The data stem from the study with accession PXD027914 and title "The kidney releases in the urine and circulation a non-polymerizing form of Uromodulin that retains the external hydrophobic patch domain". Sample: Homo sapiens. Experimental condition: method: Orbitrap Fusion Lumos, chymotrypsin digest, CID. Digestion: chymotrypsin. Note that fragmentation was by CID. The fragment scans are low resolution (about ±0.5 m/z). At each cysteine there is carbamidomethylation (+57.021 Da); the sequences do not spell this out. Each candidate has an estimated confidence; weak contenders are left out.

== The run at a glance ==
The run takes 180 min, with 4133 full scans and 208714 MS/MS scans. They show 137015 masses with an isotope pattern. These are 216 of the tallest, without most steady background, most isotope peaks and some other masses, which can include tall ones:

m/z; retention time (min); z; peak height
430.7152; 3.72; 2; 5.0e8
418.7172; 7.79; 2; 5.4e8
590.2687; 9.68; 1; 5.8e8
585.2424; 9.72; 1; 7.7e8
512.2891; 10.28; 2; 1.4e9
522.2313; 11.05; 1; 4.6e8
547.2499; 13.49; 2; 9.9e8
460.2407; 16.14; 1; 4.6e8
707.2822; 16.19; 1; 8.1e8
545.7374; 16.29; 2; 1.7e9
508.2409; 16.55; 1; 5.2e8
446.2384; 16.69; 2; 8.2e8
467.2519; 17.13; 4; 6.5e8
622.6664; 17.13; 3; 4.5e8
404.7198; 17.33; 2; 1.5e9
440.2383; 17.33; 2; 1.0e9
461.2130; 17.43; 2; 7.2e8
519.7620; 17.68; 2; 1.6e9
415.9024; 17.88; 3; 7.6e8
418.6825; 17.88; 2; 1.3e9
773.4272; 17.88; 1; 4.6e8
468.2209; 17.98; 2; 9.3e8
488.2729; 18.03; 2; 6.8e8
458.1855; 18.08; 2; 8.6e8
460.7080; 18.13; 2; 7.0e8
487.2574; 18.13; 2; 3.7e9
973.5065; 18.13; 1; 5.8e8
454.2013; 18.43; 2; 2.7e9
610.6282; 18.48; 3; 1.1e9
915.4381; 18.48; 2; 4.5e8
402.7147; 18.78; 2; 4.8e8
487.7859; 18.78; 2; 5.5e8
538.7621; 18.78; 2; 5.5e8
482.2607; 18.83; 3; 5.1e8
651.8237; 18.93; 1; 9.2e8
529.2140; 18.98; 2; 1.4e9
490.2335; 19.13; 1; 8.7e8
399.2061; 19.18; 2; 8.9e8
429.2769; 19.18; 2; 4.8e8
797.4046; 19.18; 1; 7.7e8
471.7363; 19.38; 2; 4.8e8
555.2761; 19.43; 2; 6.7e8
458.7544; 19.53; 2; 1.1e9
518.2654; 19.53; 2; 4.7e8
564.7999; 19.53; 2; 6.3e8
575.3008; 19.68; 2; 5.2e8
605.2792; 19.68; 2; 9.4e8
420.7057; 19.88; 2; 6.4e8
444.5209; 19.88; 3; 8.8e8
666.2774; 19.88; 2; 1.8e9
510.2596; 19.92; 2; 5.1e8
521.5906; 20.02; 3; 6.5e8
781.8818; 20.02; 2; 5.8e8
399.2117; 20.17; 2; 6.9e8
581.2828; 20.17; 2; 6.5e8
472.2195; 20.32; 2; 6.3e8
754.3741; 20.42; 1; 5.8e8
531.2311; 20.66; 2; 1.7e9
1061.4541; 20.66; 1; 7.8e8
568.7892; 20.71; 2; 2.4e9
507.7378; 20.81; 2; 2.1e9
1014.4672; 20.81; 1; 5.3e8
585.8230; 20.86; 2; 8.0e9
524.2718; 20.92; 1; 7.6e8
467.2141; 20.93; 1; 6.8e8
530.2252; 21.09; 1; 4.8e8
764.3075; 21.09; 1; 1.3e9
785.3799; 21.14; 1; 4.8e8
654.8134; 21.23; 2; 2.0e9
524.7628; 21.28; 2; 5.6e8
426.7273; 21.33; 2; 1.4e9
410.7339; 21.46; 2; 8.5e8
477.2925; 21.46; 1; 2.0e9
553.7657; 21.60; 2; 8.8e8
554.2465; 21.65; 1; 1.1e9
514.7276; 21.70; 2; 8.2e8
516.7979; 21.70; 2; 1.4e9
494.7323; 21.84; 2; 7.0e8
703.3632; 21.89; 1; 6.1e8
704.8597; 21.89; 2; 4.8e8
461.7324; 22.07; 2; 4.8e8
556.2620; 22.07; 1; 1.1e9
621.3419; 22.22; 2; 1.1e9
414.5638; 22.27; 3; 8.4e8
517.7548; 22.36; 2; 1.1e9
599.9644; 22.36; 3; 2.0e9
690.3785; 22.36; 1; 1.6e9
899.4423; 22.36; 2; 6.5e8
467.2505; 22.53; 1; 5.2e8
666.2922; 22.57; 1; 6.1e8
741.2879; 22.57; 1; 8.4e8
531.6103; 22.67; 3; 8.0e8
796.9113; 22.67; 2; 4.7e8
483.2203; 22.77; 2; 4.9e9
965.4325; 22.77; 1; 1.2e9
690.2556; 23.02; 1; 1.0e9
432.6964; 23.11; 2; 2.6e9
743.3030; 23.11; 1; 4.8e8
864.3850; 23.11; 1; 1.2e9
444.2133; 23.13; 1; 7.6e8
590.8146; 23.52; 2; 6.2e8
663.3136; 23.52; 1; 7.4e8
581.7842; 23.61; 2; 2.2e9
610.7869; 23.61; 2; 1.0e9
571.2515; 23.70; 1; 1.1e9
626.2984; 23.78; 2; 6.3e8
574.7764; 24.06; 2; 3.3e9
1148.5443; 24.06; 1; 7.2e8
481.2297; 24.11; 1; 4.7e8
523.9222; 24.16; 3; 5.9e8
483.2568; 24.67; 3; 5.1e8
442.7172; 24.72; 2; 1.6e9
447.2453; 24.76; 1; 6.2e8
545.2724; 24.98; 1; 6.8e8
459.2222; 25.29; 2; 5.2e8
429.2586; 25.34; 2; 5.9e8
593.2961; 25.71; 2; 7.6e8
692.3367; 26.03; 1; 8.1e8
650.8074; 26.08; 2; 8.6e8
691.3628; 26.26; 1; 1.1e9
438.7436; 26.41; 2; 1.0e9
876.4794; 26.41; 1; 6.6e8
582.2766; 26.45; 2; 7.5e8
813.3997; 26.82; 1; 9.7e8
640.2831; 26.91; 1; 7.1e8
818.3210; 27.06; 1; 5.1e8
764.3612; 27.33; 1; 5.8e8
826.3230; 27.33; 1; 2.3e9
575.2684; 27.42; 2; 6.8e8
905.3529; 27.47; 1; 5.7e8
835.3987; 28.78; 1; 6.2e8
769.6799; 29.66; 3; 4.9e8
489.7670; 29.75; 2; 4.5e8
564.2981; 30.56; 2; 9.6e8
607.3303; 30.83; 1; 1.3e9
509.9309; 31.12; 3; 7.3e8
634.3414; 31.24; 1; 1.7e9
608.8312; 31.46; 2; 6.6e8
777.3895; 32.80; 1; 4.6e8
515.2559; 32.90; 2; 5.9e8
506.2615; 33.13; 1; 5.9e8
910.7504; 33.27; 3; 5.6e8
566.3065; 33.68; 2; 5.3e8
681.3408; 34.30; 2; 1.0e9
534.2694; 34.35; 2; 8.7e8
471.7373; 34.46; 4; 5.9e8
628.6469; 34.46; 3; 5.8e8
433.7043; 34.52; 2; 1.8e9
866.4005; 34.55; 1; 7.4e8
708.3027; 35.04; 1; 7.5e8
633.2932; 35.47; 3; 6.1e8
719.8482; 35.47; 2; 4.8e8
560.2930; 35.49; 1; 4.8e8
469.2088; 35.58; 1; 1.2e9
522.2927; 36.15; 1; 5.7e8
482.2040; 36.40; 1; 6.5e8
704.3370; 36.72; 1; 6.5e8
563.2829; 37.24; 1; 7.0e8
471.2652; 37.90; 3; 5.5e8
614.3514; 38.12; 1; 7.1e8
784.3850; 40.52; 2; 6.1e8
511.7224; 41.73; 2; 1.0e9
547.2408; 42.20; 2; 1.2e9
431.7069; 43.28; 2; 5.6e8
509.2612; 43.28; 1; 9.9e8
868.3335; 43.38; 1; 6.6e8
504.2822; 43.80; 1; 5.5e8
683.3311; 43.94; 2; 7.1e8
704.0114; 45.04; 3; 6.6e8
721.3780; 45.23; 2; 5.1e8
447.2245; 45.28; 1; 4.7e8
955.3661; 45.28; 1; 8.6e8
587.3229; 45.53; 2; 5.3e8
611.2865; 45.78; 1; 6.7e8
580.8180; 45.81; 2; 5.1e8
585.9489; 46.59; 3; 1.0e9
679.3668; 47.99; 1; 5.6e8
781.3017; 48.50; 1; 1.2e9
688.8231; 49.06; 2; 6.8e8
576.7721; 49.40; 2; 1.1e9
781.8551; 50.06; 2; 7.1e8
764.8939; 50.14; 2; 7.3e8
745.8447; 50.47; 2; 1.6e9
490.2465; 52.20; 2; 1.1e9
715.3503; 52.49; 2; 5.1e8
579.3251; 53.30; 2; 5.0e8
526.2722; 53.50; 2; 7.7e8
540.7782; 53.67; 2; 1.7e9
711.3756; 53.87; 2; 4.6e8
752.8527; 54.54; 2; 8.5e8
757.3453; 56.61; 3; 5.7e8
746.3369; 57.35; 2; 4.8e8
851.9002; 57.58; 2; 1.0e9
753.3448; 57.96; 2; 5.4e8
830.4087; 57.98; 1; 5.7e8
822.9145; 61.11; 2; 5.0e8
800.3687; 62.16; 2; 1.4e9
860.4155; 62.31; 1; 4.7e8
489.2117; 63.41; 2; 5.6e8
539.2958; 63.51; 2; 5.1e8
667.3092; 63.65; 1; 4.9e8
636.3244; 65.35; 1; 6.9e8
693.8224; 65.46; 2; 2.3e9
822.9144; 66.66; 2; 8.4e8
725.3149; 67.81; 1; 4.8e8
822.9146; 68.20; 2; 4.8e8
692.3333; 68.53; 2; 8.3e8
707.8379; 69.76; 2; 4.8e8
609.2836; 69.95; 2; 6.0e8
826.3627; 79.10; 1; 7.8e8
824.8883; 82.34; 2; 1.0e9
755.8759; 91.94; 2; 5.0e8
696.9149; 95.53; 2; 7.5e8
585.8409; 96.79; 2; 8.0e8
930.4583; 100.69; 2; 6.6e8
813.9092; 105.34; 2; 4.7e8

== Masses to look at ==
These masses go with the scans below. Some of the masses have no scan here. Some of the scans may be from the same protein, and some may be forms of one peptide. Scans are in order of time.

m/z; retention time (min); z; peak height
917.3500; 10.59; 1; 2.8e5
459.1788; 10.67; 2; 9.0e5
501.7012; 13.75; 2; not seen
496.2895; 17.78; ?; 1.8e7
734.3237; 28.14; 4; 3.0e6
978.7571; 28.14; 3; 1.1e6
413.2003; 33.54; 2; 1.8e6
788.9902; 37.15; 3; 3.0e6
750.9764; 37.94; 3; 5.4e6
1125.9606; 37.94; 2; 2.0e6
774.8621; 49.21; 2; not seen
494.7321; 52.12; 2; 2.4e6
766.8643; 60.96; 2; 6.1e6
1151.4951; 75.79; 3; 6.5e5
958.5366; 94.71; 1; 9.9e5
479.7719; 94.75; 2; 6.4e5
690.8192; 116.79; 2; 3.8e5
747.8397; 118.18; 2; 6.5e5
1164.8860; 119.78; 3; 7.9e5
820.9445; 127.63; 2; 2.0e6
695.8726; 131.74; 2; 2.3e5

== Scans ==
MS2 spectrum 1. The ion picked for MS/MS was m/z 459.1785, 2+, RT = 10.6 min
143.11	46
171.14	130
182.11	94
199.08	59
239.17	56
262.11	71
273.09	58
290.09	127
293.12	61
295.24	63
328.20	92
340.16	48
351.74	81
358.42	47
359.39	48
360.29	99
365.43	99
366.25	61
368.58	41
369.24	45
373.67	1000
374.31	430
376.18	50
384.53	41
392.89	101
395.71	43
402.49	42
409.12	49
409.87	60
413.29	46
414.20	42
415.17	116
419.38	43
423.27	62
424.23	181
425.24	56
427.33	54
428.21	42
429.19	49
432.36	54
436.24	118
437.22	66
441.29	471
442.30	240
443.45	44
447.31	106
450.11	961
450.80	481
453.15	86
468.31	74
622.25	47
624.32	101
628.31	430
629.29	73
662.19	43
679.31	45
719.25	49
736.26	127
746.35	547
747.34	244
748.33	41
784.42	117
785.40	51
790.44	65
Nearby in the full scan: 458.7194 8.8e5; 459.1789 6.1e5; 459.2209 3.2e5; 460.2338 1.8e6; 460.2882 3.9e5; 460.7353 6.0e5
Sequence: CECKTGY
Confidence: secure
From: Isoform C of Fibulin-1 (FBLN1, P23142-4) (or a close relative)
Fragment ions:
182.11 → y1
239.17 → y2
340.16 → y3
468.31 → y4
628.31 → y5
290.09 → b2
679.31 → b5
736.26 → b6
662.19 → b5-NH3
719.25 → b6-NH3
262.11 → a2
629.29 → y5 M+1

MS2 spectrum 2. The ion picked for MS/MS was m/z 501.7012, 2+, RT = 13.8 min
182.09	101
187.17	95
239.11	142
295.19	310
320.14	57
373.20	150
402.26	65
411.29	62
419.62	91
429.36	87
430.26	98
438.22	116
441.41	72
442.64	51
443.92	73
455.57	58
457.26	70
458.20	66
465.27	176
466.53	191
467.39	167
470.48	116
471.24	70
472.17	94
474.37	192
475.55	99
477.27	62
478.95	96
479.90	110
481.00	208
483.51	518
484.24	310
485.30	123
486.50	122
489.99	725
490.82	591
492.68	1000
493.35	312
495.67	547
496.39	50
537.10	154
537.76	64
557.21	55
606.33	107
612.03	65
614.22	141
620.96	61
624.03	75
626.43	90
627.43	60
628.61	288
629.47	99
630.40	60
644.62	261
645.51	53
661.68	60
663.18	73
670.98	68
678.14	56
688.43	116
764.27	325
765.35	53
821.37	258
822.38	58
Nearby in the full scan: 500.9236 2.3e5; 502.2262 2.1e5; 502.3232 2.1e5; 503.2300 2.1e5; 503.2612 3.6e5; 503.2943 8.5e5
Sequence: RDSSCGTGY
Confidence: secure
From: Isoform C of Fibulin-1 (FBLN1, P23142-4) (or a close relative)
Fragment ions:
182.09 → y1
239.11 → y2
557.21 → y5
606.33 → b5
663.18 → b6
764.27 → b7
821.37 → b8
492.68 → prec-H2O++
765.35 → b7 M+1
822.38 → b8 M+1

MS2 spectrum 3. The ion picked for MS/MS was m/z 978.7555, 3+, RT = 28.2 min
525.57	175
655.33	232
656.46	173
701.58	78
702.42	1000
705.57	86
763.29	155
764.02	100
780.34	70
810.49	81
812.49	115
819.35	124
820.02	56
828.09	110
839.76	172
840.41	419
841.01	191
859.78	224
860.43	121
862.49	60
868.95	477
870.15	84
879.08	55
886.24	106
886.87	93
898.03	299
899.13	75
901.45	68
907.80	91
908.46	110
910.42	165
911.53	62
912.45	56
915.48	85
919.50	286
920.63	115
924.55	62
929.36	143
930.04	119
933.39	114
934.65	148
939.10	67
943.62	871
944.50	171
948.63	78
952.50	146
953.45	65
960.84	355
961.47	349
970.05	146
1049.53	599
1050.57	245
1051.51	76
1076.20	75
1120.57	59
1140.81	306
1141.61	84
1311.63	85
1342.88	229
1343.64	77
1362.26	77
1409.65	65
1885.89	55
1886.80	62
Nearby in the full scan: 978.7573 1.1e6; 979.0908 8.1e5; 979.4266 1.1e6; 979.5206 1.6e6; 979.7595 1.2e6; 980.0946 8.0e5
Sequence: HLNEEGTRCVDVDECAPPAEPCGKGH
Confidence: probable
From: Isoform C of Fibulin-1 (FBLN1, P23142-4) (or a close relative)
Fragment ions:
655.33 → y6
952.50 → y9
1049.53 → y10
525.57 → y10++
1120.57 → y11
1409.65 → y13
705.57 → y13++
812.49 → y15++
1342.88 → y24++
933.39 → y25+++
1311.63 → b11
828.09 → b14++
907.80 → b15++
1885.89 → b16
943.62 → b16++
1076.20 → b19++
1140.81 → b20++
910.42 → y17-H2O++
819.35 → b14-NH3++ or b14-H2O++
919.50 → y17++ or b8-H2O
934.65 → b16-H2O++ or y9-H2O
953.45 → y9 M+1
1050.57 → y10 M+1
1886.80 → b16 M+1

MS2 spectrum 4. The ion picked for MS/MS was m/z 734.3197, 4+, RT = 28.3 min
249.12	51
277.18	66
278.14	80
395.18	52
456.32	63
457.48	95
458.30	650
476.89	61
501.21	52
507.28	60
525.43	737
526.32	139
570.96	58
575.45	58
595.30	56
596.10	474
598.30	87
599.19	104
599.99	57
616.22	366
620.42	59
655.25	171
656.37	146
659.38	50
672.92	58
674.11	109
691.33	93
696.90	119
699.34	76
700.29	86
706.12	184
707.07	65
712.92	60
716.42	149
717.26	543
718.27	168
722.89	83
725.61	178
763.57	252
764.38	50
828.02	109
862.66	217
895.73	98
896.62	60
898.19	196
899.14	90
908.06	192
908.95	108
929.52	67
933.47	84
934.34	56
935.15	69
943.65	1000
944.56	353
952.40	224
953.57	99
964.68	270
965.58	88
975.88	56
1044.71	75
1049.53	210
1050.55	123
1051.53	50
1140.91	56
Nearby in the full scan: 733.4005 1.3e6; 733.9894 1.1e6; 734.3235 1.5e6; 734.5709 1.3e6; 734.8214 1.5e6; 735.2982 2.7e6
Same neutral mass as scan 3, in a different charge state and at about the same time. Recurring here: that scan's b14++, b15++, b16++, y6, y9, y10 and y10++.
Sequence: HLNEEGTRCVDVDECAPPAEPCGKGH
Confidence: secure
From: Isoform C of Fibulin-1 (FBLN1, P23142-4) (or a close relative)
Fragment ions:
655.25 → y6
952.40 → y9
476.89 → y9++
1049.53 → y10
525.43 → y10++
895.73 → y24+++
706.12 → b12++
763.57 → b13++
828.02 → b14++
908.06 → b15++
943.65 → b16++
595.30 → a5
953.57 → y9 M+1
1050.55 → y10 M+1

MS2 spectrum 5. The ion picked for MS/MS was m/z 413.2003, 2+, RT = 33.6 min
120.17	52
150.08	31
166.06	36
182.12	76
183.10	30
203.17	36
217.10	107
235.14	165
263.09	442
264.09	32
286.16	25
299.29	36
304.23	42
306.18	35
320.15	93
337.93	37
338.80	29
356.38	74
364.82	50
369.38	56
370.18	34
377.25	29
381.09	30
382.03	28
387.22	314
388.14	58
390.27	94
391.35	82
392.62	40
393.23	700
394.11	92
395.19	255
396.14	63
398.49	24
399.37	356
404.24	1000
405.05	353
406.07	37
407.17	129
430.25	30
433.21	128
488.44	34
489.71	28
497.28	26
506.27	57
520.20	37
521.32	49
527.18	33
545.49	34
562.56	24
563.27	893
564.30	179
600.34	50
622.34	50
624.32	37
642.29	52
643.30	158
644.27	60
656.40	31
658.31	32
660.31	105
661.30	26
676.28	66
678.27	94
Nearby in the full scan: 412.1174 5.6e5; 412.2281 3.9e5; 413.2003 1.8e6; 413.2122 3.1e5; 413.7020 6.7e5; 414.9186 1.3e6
Sequence: FDGISRM
Confidence: secure
From: Isoform C of Fibulin-1 (FBLN1, P23142-4) (or a close relative)
Fragment ions:
150.08 → y1
306.18 → y2
393.23 → y3
506.27 → y4
563.27 → y5
678.27 → y6
263.09 → b2
320.15 → b3
433.21 → b4
520.20 → b5
676.28 → b6
660.31 → y6-H2O
658.31 → b6-H2O
235.14 → a2
404.24 → prec-H2O++
394.11 → y3 M+1
564.30 → y5 M+1

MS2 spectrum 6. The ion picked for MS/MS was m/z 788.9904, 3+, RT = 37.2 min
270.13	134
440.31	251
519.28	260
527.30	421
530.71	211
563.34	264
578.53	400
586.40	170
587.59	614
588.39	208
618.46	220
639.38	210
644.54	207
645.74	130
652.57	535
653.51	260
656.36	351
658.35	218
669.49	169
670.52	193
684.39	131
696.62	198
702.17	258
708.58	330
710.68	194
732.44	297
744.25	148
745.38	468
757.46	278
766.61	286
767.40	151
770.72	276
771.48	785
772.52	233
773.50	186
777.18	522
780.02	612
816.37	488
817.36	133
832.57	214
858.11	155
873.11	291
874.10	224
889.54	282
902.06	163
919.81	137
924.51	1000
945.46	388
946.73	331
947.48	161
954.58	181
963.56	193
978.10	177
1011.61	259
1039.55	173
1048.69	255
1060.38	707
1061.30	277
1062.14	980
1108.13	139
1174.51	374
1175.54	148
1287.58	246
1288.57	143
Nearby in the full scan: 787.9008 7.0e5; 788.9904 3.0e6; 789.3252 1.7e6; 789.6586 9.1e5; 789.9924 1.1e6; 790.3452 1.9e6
Sequence: ELTEDNSCKDIDECESGIHN
Confidence: secure
From: Isoform C of Fibulin-1 (FBLN1, P23142-4) (or a close relative)
Fragment ions:
270.13 → y2
440.31 → y4
527.30 → y5
656.36 → y6
816.37 → y7
945.46 → y8
1060.38 → y9
587.59 → y10++
832.57 → y14++
889.54 → y15++
946.73 → y16++
1011.61 → y17++
1062.14 → y18++
919.81 → b15++
963.56 → b16++
1048.69 → b18++
684.39 → b6-H2O
1174.51 → b10-H2O
1287.58 → b11-H2O
954.58 → b16-H2O++
1039.55 → b18-H2O++
1108.13 → b19-H2O++
708.58 → y18+++ or y12++
817.36 → y7 M+1
1061.30 → y9 M+1
1175.54 → b10-H2O M+1

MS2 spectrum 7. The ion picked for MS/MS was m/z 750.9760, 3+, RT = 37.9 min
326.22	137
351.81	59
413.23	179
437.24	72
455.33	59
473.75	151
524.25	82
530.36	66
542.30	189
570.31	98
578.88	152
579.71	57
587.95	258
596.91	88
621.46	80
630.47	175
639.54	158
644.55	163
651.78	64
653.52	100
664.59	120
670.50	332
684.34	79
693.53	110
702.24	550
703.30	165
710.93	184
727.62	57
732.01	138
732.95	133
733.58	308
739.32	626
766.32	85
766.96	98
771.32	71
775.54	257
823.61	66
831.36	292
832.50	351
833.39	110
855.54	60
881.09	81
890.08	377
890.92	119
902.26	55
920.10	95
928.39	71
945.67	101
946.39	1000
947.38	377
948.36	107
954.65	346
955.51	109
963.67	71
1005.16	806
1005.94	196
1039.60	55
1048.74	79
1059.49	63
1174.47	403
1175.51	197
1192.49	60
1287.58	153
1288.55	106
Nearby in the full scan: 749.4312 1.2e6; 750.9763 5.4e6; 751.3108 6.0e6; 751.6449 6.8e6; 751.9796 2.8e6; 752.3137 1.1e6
Compared with scan 6, the neutral mass is about 114.04 Da lighter. Shared peaks include that scan's b15++, b16++ and b18++. Moved by the same mass: scan 6's y4 to 326.22 (y3 here), y5 to 413.23 (y4 here), y6 to 542.30 (y5 here), y8 to 831.36 (y7 here), y9 to 946.39 (y8 here).
Sequence: ELTEDNSCKDIDECESGIH
Confidence: secure
From: Isoform C of Fibulin-1 (FBLN1, P23142-4) (or a close relative)
Fragment ions:
326.22 → y3
413.23 → y4
542.30 → y5
831.36 → y7
946.39 → y8
473.75 → y8++
1174.47 → y10
651.78 → y11++
732.01 → y12++
832.50 → y14++
890.08 → y15++
954.65 → y16++
1005.16 → y17++
670.50 → y17+++
1192.49 → b10
596.91 → b10++
653.52 → b11++
710.93 → b12++
855.54 → b14++
920.10 → b15++
963.67 → b16++
1048.74 → b18++
524.25 → y5-H2O
928.39 → y8-H2O
578.88 → y10-H2O++
881.09 → y15-H2O++
455.33 → b4-H2O
570.31 → b5-H2O
771.32 → b7-H2O
1287.58 → b11-H2O
1039.60 → b18-H2O++
587.95 → y10++ or b10-H2O++
702.24 → y6 or b6
766.32 → b13-H2O++ or y13-H2O++
775.54 → y13++ or b13++
947.38 → y8 M+1
1175.51 → y10 M+1
1288.55 → b11-H2O M+1

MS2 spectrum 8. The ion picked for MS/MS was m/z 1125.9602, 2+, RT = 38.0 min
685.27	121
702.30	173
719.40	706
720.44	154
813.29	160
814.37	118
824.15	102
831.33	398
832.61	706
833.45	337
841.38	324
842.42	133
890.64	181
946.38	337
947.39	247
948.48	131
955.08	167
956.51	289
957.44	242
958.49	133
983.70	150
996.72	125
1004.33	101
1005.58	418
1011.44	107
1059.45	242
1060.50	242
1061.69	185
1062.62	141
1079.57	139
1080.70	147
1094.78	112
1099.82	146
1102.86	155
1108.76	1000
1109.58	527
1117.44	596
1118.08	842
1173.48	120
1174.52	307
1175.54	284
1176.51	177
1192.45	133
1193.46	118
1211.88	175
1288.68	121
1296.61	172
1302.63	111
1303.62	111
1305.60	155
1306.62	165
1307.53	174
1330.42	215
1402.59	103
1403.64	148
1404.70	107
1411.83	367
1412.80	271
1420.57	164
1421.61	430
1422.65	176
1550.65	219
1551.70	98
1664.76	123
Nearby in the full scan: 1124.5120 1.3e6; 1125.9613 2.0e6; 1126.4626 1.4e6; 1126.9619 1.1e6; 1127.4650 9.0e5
The same neutral mass as scan 7, in a different charge state and at about the same time. The peaks in common include that scan's b10, y7, y8, y10 and y14++.
Sequence: ELTEDNSCKDIDECESGIH
Confidence: probable
From: Isoform C of Fibulin-1 (FBLN1, P23142-4) (or a close relative)
Fragment ions:
831.33 → y7
946.38 → y8
1059.45 → y9
1174.52 → y10
1302.63 → y11
832.61 → y14++
1192.45 → b10
1305.60 → b11
1420.57 → b12
813.29 → y7-H2O
685.27 → b6-NH3
1402.59 → b12-H2O
1403.64 → b12-NH3
702.30 → y6 or b6
1117.44 → prec-H2O++
947.39 → y8 M+1
1175.54 → y10 M+1
1193.46 → b10 M+1
1303.62 → y11 M+1
1404.70 → b12-NH3 M+1

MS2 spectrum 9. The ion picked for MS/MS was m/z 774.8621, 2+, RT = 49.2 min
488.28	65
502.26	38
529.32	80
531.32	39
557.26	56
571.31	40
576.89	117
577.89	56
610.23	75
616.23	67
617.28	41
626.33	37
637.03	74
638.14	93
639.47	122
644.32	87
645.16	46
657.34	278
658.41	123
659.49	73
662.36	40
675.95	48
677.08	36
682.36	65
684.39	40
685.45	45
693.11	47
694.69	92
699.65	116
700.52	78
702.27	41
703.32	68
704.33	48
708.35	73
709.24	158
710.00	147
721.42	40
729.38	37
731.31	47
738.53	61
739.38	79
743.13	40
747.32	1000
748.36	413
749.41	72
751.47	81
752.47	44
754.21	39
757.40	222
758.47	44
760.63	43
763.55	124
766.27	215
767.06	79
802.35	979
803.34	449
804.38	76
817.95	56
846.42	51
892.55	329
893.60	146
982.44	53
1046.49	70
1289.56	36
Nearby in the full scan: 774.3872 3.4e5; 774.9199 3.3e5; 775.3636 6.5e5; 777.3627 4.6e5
Sequence: RM[Oxidation]GPSSAVPGDSMQL
Confidence: probable
From: Isoform C of Fibulin-1 (FBLN1, P23142-4)
Fragment ions:
747.32 → y7
846.42 → y8
703.32 → b7
802.35 → b8
1289.56 → b13
709.24 → b14++
729.38 → y7-H2O
685.45 → b7-H2O
748.36 → y7 M+1
803.34 → b8 M+1

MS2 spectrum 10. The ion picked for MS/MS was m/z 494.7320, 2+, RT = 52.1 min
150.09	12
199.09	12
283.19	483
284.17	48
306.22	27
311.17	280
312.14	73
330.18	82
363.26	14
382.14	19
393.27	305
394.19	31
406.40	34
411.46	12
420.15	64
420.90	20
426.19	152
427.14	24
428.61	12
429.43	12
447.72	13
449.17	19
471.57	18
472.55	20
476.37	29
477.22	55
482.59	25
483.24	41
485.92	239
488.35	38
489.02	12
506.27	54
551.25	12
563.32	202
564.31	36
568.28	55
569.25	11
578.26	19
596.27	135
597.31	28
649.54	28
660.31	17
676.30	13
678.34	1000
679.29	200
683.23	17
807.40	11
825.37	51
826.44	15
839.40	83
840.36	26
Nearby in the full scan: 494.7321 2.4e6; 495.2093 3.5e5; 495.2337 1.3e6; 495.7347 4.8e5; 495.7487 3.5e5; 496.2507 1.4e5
Relative to scan 5, the neutral mass is about 163.06 Da heavier. Recurring here: that scan's y1, y2, y3, y4, y5 and y6. Moved by the same mass: scan 5's b2 to 426.19 (b3 here), b3 to 483.24 (b4 here), b4 to 596.27 (b5 here), b6 to 839.40 (b7 here).
Sequence: YFDGISRM
Confidence: secure
From: Isoform C of Fibulin-1 (FBLN1, P23142-4) (or a close relative)
Fragment ions:
150.09 → y1
306.22 → y2
393.27 → y3
506.27 → y4
563.32 → y5
678.34 → y6
825.37 → y7
311.17 → b2
426.19 → b3
483.24 → b4
596.27 → b5
839.40 → b7
488.35 → y4-H2O
283.19 → a2
568.28 → a5
485.92 → prec-H2O++
394.19 → y3 M+1
427.14 → b3 M+1
564.31 → y5 M+1
597.31 → b5 M+1
679.29 → y6 M+1
826.44 → y7 M+1
840.36 → b7 M+1

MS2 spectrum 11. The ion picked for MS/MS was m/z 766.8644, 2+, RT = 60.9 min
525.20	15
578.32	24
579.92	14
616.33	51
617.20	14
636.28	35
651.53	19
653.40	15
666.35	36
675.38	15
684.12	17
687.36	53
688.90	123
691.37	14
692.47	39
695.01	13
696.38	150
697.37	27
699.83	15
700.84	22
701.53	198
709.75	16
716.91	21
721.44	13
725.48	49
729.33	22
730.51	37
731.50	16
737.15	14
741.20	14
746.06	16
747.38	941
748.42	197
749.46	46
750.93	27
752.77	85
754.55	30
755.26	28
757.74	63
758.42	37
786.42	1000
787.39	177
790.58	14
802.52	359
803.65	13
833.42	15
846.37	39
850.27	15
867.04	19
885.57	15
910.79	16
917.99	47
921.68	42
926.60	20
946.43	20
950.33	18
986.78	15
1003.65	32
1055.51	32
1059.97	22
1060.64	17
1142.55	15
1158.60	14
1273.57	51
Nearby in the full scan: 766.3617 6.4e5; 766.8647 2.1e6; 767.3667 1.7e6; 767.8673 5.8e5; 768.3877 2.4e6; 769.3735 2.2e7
Relative to scan 9, this peptide measures about 16.00 Da lighter. Recurring here: scan 9's y7 and y8. Shifted by that mass, divided by the ion's charge: scan 9's b7 to 687.36, b8 to 786.42, b13 to 1273.57, b14++ to 701.53.
Sequence: RMGPSSAVPGDSMQL
Confidence: secure
From: Isoform C of Fibulin-1 (FBLN1, P23142-4)
Fragment ions:
747.38 → y7
846.37 → y8
616.33 → b6
687.36 → b7
786.42 → b8
1055.51 → b11
1273.57 → b13
701.53 → b14++
729.33 → y7-H2O
617.20 → b6 M+1
748.42 → y7 M+1
787.39 → b8 M+1

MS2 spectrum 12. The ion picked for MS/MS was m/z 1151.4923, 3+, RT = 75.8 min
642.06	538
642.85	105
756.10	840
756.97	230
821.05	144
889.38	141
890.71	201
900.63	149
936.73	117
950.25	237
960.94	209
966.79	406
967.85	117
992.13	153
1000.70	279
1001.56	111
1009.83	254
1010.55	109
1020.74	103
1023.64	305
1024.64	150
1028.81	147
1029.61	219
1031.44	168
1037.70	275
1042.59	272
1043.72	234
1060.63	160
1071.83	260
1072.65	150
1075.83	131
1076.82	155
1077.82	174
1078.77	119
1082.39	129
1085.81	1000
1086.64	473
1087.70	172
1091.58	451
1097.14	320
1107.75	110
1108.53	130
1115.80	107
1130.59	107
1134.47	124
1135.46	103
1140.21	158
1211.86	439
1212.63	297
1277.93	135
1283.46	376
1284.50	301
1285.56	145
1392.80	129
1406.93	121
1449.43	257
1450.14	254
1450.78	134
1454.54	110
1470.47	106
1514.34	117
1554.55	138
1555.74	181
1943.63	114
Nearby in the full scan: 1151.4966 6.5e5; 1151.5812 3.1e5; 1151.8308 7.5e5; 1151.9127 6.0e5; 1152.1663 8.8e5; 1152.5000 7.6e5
Sequence: RLAPN[Deamidated]GRN[Deamidated]CQDIDECVTGIHNCSINETCF
Confidence: outside chance
Could also be: RLAPN[Deamidated]GRNCQDIDECVTGIHNCSIN[Deamidated]ETCF (outside chance); RLAPNGRNCQDIDECVTGIHN[Deamidated]CSIN[Deamidated]ETCF (outside chance); RLAPN[Deamidated]GRNCQDIDECVTGIHN[Deamidated]CSINETCF (outside chance)
These differ only in where the modification sits.
From: Isoform C of Fibulin-1 (FBLN1, P23142-4) (or a close relative), if the peptide is right
Fragment ions (best match):
1028.81 → y17++
1450.78 → y24++
1211.86 → b21++
1449.43 → b25++
966.79 → b25+++
1283.46 → b22-H2O++ or b22-NH3++

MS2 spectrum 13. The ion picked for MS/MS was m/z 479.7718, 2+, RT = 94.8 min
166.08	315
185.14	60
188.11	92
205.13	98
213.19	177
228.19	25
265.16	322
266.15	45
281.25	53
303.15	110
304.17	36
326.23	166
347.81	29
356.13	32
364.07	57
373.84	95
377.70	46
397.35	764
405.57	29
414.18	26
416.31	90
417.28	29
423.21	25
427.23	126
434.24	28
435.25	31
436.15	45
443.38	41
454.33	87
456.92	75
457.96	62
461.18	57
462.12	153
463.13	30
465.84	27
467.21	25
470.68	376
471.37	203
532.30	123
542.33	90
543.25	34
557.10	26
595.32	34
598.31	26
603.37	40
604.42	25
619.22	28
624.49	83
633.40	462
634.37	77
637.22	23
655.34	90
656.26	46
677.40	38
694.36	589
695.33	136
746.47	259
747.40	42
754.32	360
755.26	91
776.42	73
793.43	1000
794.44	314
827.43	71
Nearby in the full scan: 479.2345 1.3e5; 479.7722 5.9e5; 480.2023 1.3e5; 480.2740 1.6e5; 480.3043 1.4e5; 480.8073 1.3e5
Sequence: NIQAPAVVF
Confidence: secure
From: Isoform C of Fibulin-1 (FBLN1, P23142-4)
Fragment ions:
166.08 → y1
265.16 → y2
435.25 → y4
532.30 → y5
603.37 → y6
228.19 → b2
356.13 → b3
427.23 → b4
595.32 → b6
694.36 → b7
793.43 → b8
827.43 → y8-NH3
677.40 → b7-NH3
776.42 → b8-NH3
470.68 → prec-H2O++
695.33 → b7 M+1
794.44 → b8 M+1

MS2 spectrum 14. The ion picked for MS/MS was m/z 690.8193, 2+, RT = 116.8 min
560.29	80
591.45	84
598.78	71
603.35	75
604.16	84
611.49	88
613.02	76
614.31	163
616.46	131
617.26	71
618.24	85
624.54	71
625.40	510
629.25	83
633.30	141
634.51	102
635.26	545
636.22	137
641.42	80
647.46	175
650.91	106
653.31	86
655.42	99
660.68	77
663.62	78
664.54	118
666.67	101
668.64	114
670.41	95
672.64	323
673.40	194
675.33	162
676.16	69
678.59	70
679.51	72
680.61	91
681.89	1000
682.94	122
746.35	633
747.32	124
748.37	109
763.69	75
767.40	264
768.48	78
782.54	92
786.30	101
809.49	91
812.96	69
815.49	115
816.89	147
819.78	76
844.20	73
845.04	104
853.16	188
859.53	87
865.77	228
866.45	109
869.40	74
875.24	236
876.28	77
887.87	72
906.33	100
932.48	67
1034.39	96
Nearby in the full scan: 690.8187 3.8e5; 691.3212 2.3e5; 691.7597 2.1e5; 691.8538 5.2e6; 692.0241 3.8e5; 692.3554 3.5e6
Sequence: CLPDFICQNTL
Confidence: favoured
From: Isoform C of Fibulin-1 (FBLN1, P23142-4) (or a close relative), if the peptide is right
Fragment ions:
635.26 → y5
633.30 → b5
746.35 → b6
906.33 → b7
1034.39 → b8
681.89 → prec-H2O++
636.22 → y5 M+1
747.32 → b6 M+1

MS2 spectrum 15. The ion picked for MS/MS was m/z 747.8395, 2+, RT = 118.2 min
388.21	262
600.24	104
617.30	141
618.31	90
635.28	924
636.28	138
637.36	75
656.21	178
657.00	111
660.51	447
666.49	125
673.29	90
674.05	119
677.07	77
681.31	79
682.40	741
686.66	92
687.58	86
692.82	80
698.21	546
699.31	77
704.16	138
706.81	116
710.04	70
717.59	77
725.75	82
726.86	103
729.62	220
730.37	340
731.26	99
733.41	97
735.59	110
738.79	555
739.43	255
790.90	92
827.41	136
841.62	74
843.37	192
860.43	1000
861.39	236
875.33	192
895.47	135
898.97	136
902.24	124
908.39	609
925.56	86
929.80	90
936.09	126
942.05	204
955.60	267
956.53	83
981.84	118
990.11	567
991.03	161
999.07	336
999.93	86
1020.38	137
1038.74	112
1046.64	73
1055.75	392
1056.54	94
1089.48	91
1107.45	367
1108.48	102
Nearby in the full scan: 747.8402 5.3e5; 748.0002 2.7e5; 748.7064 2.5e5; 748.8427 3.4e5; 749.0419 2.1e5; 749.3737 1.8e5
Sequence: NCLPDFICQNTL
Confidence: probable
From: Isoform C of Fibulin-1 (FBLN1, P23142-4) (or a close relative)
Fragment ions:
635.28 → y5
895.47 → y7
1107.45 → y9
388.21 → b3
600.24 → b5
860.43 → b7
1020.38 → b8
617.30 → y5-H2O
1089.48 → y9-H2O
843.37 → b7-NH3
738.79 → prec-H2O++
636.28 → y5 M+1
861.39 → b7 M+1
1108.48 → y9 M+1

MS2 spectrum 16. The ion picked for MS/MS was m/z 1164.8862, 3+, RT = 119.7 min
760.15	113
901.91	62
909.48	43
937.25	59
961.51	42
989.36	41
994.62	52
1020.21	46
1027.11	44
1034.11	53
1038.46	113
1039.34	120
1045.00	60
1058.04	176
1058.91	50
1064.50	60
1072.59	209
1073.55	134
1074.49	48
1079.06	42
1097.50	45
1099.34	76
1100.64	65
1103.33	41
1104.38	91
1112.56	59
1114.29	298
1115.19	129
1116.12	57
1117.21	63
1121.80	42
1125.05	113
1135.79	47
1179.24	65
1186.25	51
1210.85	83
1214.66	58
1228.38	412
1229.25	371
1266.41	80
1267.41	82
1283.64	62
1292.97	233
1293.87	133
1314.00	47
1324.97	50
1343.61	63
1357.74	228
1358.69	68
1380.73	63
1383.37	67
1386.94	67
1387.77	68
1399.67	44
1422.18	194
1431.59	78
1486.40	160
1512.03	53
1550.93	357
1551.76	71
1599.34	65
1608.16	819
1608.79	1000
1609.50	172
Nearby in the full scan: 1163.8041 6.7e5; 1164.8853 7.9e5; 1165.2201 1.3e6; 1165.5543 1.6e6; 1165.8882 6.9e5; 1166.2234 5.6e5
Sequence: VKSQETGDLDVGGLQETDKIIEVEEEQEDPY
Confidence: probable
From: Isoform C of Fibulin-1 (FBLN1, P23142-4) (or a close relative)
Fragment ions:
909.48 → y7
1038.46 → y8
1266.41 → y10
1104.38 → y18++
1210.85 → y21++
1399.67 → b14
1114.29 → b21++
1228.38 → b23++
1292.97 → b24++
1422.18 → b26++
1608.16 → b29++
1072.59 → b29+++

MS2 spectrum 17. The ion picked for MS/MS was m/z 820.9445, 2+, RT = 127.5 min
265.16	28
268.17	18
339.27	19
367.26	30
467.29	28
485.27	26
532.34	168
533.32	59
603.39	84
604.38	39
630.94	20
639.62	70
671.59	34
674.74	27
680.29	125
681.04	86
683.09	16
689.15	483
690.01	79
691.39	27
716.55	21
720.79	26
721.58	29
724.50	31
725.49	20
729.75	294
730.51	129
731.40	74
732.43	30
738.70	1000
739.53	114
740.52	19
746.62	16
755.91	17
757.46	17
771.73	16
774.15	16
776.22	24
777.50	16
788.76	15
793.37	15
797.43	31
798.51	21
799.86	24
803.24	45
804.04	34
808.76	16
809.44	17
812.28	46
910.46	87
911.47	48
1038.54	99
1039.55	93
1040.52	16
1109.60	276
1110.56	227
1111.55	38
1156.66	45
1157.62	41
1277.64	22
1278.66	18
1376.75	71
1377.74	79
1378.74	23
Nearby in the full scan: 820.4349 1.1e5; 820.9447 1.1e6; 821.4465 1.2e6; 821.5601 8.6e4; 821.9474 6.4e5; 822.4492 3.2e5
Compared with scan 13, this peptide measures about 682.35 Da heavier. Shared peaks include that scan's y2, y5 and y6. Moved by the same mass: scan 13's b2 to 910.46 (b8 here), b3 to 1038.54 (b9 here), b4 to 1109.60 (b10 here), b6 to 1277.64 (b12 here), b7 to 1376.75 (b13 here).
Sequence: HLSFPTNIQAPAVVF
Confidence: secure
From: Isoform C of Fibulin-1 (FBLN1, P23142-4)
Fragment ions:
265.16 → y2
532.34 → y5
603.39 → y6
1156.66 → y11
485.27 → b4
797.43 → b7
910.46 → b8
1038.54 → b9
1109.60 → b10
1277.64 → b12
1376.75 → b13
689.15 → b13++
738.70 → b14++
467.29 → b4-H2O
533.32 → y5 M+1
604.38 → y6 M+1
798.51 → b7 M+1
911.47 → b8 M+1
1110.56 → b10 M+1
1157.62 → y11 M+1
1278.66 → b12 M+1

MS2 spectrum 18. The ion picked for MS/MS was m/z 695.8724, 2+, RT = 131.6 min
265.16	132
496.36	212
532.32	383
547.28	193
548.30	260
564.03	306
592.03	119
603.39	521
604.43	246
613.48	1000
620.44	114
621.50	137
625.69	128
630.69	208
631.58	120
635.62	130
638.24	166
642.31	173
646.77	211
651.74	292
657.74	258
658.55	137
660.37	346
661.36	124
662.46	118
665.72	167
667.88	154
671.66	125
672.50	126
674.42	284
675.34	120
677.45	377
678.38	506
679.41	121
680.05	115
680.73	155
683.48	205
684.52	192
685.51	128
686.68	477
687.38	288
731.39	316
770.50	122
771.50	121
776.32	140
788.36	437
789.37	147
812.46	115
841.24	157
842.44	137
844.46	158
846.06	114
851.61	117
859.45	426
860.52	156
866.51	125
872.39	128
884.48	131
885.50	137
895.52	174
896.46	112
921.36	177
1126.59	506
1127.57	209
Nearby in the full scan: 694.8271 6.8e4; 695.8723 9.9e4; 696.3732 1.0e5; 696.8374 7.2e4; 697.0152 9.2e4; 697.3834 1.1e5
Against scan 17, this peptide measures about 250.14 Da lighter. Recurring here: scan 17's y2, y5 and y6. Shifted by that mass: scan 17's b7 to 547.28 (b5 here), b8 to 660.37 (b6 here), b9 to 788.36 (b7 here), b10 to 859.45 (b8 here), b13 to 1126.59 (b11 here).
Sequence: SFPTNIQAPAVVF
Confidence: probable
From: Isoform C of Fibulin-1 (FBLN1, P23142-4)
Fragment ions:
265.16 → y2
532.32 → y5
603.39 → y6
731.39 → y7
844.46 → y8
547.28 → b5
660.37 → b6
788.36 → b7
859.45 → b8
1126.59 → b11
642.31 → b6-H2O
686.68 → prec-H2O++
604.43 → y6 M+1
661.36 → b6 M+1
789.37 → b7 M+1
860.52 → b8 M+1
1127.57 → b11 M+1

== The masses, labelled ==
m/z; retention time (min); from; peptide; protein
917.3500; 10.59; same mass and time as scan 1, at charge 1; CECKTGY; FBLN1 (or a close relative)
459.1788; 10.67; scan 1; CECKTGY; FBLN1 (or a close relative)
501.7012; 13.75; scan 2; RDSSCGTGY; FBLN1 (or a close relative)
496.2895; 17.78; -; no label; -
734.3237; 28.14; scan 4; HLNEEGTRCVDVDECAPPAEPCGKGH; FBLN1 (or a close relative)
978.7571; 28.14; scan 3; HLNEEGTRCVDVDECAPPAEPCGKGH; FBLN1 (or a close relative)
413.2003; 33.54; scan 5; FDGISRM; FBLN1 (or a close relative)
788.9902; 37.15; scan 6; ELTEDNSCKDIDECESGIHN; FBLN1 (or a close relative)
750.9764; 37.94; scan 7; ELTEDNSCKDIDECESGIH; FBLN1 (or a close relative)
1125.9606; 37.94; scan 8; ELTEDNSCKDIDECESGIH; FBLN1 (or a close relative)
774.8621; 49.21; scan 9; RM[Oxidation]GPSSAVPGDSMQL; FBLN1
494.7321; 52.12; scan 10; YFDGISRM; FBLN1 (or a close relative)
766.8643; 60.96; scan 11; RMGPSSAVPGDSMQL; FBLN1
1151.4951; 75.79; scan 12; RLAPN[Deamidated]GRN[Deamidated]CQDIDECVTGIHNCSINETCF (only a guess); FBLN1 (or a close relative), if the peptide is right
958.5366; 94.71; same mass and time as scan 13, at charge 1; NIQAPAVVF; FBLN1
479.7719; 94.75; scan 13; NIQAPAVVF; FBLN1
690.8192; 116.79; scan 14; CLPDFICQNTL (uncertain); FBLN1 (or a close relative), if the peptide is right
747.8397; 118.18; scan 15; NCLPDFICQNTL; FBLN1 (or a close relative)
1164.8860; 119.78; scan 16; VKSQETGDLDVGGLQETDKIIEVEEEQEDPY; FBLN1 (or a close relative)
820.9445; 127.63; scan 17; HLSFPTNIQAPAVVF; FBLN1
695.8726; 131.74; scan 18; SFPTNIQAPAVVF; FBLN1

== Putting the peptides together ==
- Scans 1, 2, 3, 4, 5, 6, 7, 8, 9, 10, 11, 13, 15, 16, 17 and 18: 13 peptides of Isoform C of Fibulin-1 (FBLN1, P23142-4). These scans cover residues 145-175, 244-283, 346-371, 382-396 and 590-619 of its 683 residues. 9 of the peptides could also come from a close relative. Scans 12 and 14 may belong here too.